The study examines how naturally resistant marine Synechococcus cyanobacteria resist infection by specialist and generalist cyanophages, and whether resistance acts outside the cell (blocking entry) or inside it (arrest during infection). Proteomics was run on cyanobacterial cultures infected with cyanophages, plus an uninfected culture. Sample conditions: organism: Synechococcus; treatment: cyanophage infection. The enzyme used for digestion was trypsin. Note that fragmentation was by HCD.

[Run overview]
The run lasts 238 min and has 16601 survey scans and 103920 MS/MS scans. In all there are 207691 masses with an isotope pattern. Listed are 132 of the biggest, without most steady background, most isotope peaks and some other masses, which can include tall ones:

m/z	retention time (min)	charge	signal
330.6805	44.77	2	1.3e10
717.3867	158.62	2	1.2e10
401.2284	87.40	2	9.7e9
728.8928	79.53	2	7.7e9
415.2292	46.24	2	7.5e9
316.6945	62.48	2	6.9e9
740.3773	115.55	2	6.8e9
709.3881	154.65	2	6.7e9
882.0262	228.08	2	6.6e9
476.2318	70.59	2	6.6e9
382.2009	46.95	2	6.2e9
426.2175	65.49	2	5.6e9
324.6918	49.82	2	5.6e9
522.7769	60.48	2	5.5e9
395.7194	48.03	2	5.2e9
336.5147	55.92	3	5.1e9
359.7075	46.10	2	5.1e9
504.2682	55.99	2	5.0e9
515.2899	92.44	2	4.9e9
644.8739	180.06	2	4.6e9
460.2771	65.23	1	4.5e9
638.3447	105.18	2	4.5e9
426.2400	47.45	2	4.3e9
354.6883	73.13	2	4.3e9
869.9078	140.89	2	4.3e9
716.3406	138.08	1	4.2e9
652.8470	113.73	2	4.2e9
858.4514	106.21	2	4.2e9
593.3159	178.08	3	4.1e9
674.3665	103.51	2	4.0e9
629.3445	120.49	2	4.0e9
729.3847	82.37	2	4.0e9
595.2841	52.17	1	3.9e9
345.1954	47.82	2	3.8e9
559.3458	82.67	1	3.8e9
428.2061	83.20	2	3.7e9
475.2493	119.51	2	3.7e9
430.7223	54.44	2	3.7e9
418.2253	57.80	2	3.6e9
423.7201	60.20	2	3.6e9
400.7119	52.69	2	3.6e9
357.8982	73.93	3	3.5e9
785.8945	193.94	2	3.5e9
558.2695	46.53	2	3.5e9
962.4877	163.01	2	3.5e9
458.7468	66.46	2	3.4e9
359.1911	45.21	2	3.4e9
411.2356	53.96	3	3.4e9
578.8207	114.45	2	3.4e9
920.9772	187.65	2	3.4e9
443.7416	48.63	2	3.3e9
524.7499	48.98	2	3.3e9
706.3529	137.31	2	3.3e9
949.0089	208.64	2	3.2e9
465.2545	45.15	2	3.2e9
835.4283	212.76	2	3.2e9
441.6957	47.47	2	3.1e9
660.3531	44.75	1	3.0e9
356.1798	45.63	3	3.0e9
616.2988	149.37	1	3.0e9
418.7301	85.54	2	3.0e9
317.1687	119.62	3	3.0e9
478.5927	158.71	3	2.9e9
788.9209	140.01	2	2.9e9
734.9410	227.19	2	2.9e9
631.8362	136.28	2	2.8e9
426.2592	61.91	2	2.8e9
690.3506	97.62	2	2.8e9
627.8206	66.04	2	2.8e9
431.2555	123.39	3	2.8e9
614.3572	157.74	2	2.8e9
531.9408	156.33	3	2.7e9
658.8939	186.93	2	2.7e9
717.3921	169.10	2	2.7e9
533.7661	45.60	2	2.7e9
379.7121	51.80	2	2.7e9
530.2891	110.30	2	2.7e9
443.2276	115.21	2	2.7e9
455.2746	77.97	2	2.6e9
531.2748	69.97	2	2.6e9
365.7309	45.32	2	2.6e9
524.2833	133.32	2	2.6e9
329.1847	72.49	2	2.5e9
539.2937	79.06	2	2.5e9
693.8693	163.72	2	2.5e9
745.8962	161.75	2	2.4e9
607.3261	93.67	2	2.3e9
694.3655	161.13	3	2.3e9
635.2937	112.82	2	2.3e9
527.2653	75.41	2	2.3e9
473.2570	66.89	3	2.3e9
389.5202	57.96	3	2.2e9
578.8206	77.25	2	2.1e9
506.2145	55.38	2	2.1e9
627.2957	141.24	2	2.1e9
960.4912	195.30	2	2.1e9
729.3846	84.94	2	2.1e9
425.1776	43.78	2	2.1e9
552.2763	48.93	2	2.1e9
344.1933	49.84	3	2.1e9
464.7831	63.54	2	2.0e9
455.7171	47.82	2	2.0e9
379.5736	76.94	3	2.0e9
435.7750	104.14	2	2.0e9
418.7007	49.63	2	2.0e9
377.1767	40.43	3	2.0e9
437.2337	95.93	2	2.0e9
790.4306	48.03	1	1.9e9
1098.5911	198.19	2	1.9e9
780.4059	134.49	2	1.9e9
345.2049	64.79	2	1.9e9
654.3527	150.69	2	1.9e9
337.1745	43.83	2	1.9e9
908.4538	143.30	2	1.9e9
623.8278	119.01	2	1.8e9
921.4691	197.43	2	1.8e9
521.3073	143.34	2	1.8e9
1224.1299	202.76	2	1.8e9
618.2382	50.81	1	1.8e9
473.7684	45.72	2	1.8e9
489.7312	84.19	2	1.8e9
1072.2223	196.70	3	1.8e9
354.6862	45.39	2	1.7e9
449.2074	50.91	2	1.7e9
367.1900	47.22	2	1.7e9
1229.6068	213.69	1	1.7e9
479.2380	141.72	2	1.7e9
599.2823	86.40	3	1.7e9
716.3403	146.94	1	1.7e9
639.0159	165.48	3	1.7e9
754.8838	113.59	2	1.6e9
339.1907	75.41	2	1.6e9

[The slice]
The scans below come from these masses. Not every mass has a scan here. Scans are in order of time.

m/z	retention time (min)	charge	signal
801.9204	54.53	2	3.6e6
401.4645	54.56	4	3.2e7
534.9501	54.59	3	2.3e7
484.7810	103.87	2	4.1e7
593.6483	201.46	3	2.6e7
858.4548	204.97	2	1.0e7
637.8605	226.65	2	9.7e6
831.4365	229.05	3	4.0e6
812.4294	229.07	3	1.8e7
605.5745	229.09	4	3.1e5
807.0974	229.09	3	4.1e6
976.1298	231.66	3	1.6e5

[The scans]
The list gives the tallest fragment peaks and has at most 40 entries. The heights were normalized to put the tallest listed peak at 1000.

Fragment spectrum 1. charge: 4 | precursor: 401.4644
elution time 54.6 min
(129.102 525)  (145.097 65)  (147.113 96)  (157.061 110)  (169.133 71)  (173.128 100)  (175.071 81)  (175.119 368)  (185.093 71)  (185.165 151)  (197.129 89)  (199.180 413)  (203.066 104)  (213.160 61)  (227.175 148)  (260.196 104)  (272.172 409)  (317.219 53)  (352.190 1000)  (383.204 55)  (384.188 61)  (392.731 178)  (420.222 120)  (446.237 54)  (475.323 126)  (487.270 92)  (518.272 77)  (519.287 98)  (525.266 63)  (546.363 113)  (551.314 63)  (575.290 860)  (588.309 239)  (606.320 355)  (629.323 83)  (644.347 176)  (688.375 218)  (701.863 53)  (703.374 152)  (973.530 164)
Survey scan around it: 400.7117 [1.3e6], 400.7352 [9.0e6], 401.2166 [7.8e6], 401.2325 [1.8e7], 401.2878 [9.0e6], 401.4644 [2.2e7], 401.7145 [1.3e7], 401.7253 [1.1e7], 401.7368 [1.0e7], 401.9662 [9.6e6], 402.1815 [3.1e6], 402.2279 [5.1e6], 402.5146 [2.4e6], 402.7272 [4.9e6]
Ranking:
1. LSDGEKPGSDAASLKK: 90%
Assignments: y1-H2O at 129.10, y1 at 147.11, a2 at 173.13, y4 at 475.32, y10(2+) at 487.27, y5 at 546.36, y11(2+) at 551.31, y13(2+) at 644.35, y14(2+) at 701.86, y10 at 973.53

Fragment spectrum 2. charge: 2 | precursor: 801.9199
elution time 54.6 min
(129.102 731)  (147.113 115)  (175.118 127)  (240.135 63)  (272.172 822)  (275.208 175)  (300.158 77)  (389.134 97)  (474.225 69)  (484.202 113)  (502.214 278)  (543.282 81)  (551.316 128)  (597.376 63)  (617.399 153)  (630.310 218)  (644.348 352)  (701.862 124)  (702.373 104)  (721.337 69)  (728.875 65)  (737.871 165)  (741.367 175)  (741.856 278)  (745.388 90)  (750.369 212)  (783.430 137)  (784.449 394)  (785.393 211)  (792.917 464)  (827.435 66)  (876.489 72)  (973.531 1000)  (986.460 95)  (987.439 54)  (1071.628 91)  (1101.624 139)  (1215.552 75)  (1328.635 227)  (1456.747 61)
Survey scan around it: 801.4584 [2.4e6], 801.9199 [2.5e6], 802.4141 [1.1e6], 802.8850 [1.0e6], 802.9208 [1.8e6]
Same neutral mass as scan 1, at another charge and at about the same time. The peaks in common include scan 1's y1, y10, y11(2+), y13(2+) and y14(2+).
Ranking:
1. LSDGEKPGSDAASLKK: 99%
Assignments: y1-H2O at 129.10, y1 at 147.11, y2 at 275.21, internal SDGE at 389.13, b5-H2O at 484.20, b5 at 502.21, y11(2+) at 551.32, y6 at 617.40, b6 at 630.31, y13(2+) at 644.35, y14(2+) at 701.86, b15(2+) at 728.88, precursor-H2O(2+) at 792.92, y9 at 876.49, y10 at 973.53, y11 at 1101.62, b13 at 1215.55, b14 at 1328.64

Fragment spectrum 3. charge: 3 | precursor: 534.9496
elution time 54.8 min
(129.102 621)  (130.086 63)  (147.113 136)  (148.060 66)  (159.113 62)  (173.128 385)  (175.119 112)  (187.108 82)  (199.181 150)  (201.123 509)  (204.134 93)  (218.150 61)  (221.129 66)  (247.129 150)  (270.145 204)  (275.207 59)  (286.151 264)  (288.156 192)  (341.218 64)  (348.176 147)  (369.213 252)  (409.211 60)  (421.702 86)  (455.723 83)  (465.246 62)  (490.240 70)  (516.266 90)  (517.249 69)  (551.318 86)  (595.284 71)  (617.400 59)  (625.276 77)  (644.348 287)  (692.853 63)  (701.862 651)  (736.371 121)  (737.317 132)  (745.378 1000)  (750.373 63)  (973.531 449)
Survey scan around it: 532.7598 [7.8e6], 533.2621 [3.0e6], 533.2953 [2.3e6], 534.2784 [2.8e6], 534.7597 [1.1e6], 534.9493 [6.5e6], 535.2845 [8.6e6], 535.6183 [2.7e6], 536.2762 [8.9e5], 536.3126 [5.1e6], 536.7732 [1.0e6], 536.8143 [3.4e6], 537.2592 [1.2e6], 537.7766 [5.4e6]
Same neutral mass as scan 1, in a different charge state and at about the same time. Shared peaks include scan 1's y1, y10, y11(2+), y13(2+) and y14(2+).
Ranking:
1. LSDGEKPGSDAASLKK: 99%
Assignments: y1-H2O at 129.10, y1-NH3 at 130.09, y1 at 147.11, a2 at 173.13, b2 at 201.12, y2 at 275.21, a3 at 288.16, y11(2+) at 551.32, y6 at 617.40, y13(2+) at 644.35, y14-H2O(2+) at 692.85, y14(2+) at 701.86, y15-H2O(2+) at 736.37, y15(2+) at 745.38, y10 at 973.53

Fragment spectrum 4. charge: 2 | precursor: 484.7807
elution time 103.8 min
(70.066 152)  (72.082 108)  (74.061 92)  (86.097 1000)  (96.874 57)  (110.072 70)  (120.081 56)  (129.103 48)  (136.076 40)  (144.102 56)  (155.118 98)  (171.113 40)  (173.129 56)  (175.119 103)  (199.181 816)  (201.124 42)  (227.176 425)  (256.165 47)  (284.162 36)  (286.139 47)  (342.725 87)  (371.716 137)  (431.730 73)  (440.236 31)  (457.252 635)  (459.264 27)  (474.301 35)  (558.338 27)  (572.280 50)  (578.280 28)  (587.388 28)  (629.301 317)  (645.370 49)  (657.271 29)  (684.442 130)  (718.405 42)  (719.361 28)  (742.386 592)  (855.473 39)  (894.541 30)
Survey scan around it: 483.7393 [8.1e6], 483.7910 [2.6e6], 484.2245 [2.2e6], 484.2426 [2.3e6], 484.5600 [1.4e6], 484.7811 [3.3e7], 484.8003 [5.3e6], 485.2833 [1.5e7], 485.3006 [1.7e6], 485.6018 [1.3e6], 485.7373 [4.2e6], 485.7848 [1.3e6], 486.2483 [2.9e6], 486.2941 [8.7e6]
Ranking:
1. LLLGDPNAR: 99%
Assignments: P immonium at 70.07, L/I immonium at 86.10, internal LG at 171.11, y1 at 175.12, a2 at 199.18, b2 at 227.18, internal LGD at 286.14, y4 at 457.25, y5 at 572.28, y6 at 629.30, y7 at 742.39, y8 at 855.47

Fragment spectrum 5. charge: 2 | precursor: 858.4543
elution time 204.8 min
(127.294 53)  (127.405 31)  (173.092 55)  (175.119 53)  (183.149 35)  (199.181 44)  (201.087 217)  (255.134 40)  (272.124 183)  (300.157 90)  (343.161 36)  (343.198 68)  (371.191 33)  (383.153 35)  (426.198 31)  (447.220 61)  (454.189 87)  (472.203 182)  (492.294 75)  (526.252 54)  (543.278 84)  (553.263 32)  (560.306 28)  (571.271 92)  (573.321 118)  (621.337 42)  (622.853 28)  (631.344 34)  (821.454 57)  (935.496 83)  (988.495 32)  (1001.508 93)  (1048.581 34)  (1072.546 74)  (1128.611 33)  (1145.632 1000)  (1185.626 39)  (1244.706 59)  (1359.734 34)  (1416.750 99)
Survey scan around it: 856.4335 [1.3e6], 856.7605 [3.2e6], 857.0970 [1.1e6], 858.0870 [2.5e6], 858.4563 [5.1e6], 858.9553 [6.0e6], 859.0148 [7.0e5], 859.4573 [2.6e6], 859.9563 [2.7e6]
Ranking:
1. AEVGDVPLNSLEGFIR: 99%
Assignments: a2 at 173.09, y1 at 175.12, b2 at 201.09, internal VGD at 272.12, b3 at 300.16, internal VGDV at 371.19, b5-H2O at 454.19, b5 at 472.20, y4 at 492.29, a6 at 543.28, b6-H2O at 553.26, b6 at 571.27, y10(2+) at 573.32, y5 at 621.34, y11(2+) at 622.85, y7 at 821.45, y8 at 935.50, y9 at 1048.58, y10-NH3 at 1128.61, y10 at 1145.63, y11 at 1244.71, y12 at 1359.73, y13 at 1416.75

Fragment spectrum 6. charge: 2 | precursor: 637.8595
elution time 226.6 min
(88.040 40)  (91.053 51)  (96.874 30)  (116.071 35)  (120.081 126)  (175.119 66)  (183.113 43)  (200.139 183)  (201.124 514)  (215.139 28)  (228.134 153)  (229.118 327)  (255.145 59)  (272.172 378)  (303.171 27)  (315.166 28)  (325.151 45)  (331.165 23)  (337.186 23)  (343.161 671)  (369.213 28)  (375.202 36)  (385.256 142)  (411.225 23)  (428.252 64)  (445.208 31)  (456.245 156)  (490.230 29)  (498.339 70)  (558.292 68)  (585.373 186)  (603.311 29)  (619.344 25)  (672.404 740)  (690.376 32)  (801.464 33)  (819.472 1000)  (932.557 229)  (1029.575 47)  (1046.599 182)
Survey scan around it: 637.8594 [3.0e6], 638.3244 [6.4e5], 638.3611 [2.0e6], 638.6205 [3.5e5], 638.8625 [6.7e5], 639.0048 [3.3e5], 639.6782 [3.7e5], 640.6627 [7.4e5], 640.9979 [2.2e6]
Ranking:
1. DLNLFSSLLPR: 99%
Assignments: a1 at 88.04, F immonium at 120.08, y1 at 175.12, internal LN-CO at 200.14, a2 at 201.12, internal LN at 228.13, b2 at 229.12, y2-NH3 at 255.15, y2 at 272.17, a3 at 315.17, b3-H2O at 325.15, b3 at 343.16, internal NLF at 375.20, y3 at 385.26, a4 at 428.25, b4 at 456.25, y4 at 498.34, y5 at 585.37, b5 at 603.31, y6 at 672.40, y7-H2O at 801.46, y7 at 819.47, y8 at 932.56, y9-NH3 at 1029.58, y9 at 1046.60

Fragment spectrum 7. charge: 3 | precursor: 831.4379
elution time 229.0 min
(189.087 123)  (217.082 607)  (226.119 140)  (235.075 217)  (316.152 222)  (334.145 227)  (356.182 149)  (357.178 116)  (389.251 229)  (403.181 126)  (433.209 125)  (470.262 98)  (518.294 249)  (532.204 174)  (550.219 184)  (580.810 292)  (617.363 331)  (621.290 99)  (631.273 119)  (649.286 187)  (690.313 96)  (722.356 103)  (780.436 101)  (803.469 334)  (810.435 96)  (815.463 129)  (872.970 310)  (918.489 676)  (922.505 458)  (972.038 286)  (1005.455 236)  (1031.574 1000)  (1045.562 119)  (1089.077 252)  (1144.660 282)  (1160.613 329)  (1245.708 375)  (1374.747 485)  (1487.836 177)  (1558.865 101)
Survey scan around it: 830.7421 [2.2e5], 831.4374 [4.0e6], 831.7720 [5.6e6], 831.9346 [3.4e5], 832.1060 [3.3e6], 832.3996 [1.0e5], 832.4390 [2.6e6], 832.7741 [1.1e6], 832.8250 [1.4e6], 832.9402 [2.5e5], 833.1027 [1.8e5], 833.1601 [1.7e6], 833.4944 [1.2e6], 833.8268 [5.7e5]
Ranking:
1. TDVSM[+15.9949]VVDAAIETIIDSVVEGK[+57.0215]K: 35%
Assignments: a2 at 189.09, b2 at 217.08, internal SM[+15.9949] at 235.08, b3 at 316.15, internal VSM[+15.9949] at 334.15, internal VDAA at 357.18, y3 at 389.25, b4 at 403.18, internal VSM[+15.9949]V at 433.21, y4 at 518.29, b5-H2O at 532.20, b5 at 550.22, y5 at 617.36, a6 at 621.29, b6-H2O at 631.27, b6 at 649.29, y7 at 803.47, y15(2+) at 815.46, y16(2+) at 872.97, y8 at 918.49, y17(2+) at 922.51, y18(2+) at 972.04, b10 at 1005.46, y9 at 1031.57, y19(2+) at 1045.56, y20(2+) at 1089.08, y10 at 1144.66, y11 at 1245.71, y12 at 1374.75, y13 at 1487.84, y14 at 1558.87

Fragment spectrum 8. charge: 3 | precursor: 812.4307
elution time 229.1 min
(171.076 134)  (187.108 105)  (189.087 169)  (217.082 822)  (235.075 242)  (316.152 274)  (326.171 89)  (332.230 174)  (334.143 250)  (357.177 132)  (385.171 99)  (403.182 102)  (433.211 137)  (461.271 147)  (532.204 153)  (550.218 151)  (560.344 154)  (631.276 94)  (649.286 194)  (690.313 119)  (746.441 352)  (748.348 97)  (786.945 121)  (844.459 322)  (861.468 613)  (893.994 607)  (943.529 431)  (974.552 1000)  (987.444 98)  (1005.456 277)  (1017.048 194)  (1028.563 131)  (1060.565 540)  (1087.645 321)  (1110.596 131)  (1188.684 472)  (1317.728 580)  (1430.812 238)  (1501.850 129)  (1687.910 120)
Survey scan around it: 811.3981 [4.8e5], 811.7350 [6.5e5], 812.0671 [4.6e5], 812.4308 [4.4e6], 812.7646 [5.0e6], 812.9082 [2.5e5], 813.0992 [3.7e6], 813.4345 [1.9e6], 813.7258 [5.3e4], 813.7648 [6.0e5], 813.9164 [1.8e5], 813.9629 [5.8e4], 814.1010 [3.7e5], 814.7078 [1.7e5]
Ranking:
1. TDVSM[+15.9949]VVDAAIETIIDSVVEGKK: 90%
Assignments: internal VS at 187.11, a2 at 189.09, b2 at 217.08, internal SM[+15.9949] at 235.08, b3 at 316.15, y3 at 332.23, internal VSM[+15.9949] at 334.14, internal VDAA at 357.18, b4-H2O at 385.17, b4 at 403.18, internal VSM[+15.9949]V at 433.21, y4 at 461.27, b5-H2O at 532.20, b5 at 550.22, y5 at 560.34, b6-H2O at 631.28, b6 at 649.29, y7 at 746.44, b7 at 748.35, y15(2+) at 786.95, y16(2+) at 844.46, y8 at 861.47, y17(2+) at 893.99, y18(2+) at 943.53, y9 at 974.55, b10-H2O at 987.44, b10 at 1005.46, y19(2+) at 1017.05, y20-CH4SO(2+) at 1028.56, y20(2+) at 1060.57, y10 at 1087.65, y11 at 1188.68, y12 at 1317.73, y13 at 1430.81, y14 at 1501.85, y16 at 1687.91

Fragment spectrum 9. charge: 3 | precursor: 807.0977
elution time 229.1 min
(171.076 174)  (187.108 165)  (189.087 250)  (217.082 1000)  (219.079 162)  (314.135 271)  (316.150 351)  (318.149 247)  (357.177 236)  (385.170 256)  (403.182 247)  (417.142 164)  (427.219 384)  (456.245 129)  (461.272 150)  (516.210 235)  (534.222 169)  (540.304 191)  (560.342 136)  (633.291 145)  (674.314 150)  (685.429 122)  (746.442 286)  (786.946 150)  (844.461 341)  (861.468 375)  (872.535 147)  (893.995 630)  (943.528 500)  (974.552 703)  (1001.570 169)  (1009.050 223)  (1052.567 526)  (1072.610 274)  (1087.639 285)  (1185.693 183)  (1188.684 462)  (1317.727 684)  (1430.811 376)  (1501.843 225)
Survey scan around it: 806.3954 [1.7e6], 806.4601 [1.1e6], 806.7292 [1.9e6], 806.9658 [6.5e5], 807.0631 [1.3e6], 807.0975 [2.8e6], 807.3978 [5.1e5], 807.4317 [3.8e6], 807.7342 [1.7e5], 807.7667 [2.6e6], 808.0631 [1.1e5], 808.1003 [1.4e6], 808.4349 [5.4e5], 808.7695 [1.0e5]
Relative to scan 8, the neutral mass is about 16.00 Da lighter. Shared peaks include scan 8's y11, y12, y13, y14, y15(2+), y16(2+), y17(2+) and y18(2+). Shifted by that mass, divided by the ion's charge: scan 8's b5 to 534.22, b6 to 633.29, y19(2+) to 1009.05, y20(2+) to 1052.57.
Ranking:
1. TDVSMVVDAAIETIIDSVVEGKK: 99%
Assignments: internal VS at 187.11, a2 at 189.09, b2 at 217.08, internal SM at 219.08, b3 at 316.15, internal VSM at 318.15, internal VDAA at 357.18, b4-H2O at 385.17, b4 at 403.18, y4 at 461.27, b5-H2O at 516.21, b5 at 534.22, y5 at 560.34, b6 at 633.29, y7 at 746.44, y15(2+) at 786.95, y16(2+) at 844.46, y8 at 861.47, y17(2+) at 894.00, y18(2+) at 943.53, y9 at 974.55, y19(2+) at 1009.05, y20(2+) at 1052.57, y10 at 1087.64, y11 at 1188.68, y12 at 1317.73, y13 at 1430.81, y14 at 1501.84

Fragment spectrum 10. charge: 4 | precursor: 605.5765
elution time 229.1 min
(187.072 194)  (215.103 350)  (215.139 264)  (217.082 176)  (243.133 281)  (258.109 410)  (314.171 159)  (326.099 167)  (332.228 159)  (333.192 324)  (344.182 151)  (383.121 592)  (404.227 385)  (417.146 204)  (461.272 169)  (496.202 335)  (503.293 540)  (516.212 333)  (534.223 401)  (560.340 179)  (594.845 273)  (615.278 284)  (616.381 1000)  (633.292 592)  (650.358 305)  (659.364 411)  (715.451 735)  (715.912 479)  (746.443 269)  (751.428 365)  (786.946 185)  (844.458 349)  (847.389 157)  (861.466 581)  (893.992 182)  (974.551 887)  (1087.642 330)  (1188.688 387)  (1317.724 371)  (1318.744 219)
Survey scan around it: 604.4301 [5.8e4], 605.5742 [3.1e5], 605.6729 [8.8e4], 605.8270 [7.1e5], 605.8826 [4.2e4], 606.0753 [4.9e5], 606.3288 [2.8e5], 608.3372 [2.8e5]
The same neutral mass as scan 9, in a different charge state and at about the same time. The peaks in common include scan 9's y8, y9, y10, y11, y12, y15(2+), y16(2+) and y17(2+).
Ranking:
1. TDVSMVVDAAIETIIDSVVEGKK: 90%
Assignments: internal DA at 187.07, internal DV at 215.10, internal TI at 215.14, b2 at 217.08, internal IE at 243.13, internal DAA at 258.11, internal VVD at 314.17, y3 at 332.23, internal IET at 344.18, y4 at 461.27, b5-H2O at 516.21, b5 at 534.22, y5 at 560.34, y11(2+) at 594.85, b6-H2O at 615.28, b6 at 633.29, y12-H2O(2+) at 650.36, y12(2+) at 659.36, y13(2+) at 715.91, y7 at 746.44, y14(2+) at 751.43, y15(2+) at 786.95, y16(2+) at 844.46, b8 at 847.39, y8 at 861.47, y17(2+) at 893.99, y9 at 974.55, y10 at 1087.64, y11 at 1188.69, y12 at 1317.72

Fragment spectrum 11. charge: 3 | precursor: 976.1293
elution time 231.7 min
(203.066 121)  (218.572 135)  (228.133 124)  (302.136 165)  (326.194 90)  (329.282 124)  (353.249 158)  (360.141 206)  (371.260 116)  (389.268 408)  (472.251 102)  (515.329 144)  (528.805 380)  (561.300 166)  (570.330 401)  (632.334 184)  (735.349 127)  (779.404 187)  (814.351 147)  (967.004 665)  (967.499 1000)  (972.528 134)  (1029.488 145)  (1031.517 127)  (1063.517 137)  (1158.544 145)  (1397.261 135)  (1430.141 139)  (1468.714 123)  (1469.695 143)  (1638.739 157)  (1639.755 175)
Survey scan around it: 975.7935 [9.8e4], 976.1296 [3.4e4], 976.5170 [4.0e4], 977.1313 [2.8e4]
Ranking: unidentified

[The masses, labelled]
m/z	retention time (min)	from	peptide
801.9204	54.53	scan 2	LSDGEKPGSDAASLKK
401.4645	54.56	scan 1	LSDGEKPGSDAASLKK
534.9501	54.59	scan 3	LSDGEKPGSDAASLKK
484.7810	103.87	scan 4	LLLGDPNAR
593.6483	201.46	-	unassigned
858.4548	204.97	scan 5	AEVGDVPLNSLEGFIR
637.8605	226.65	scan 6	DLNLFSSLLPR
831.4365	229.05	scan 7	TDVSM[+15.9949]VVDAAIETIIDSVVEGK[+57.0215]K (only a guess)
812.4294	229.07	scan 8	TDVSM[+15.9949]VVDAAIETIIDSVVEGKK
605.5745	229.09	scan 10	TDVSMVVDAAIETIIDSVVEGKK
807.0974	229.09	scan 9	TDVSMVVDAAIETIIDSVVEGKK
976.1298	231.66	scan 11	unassigned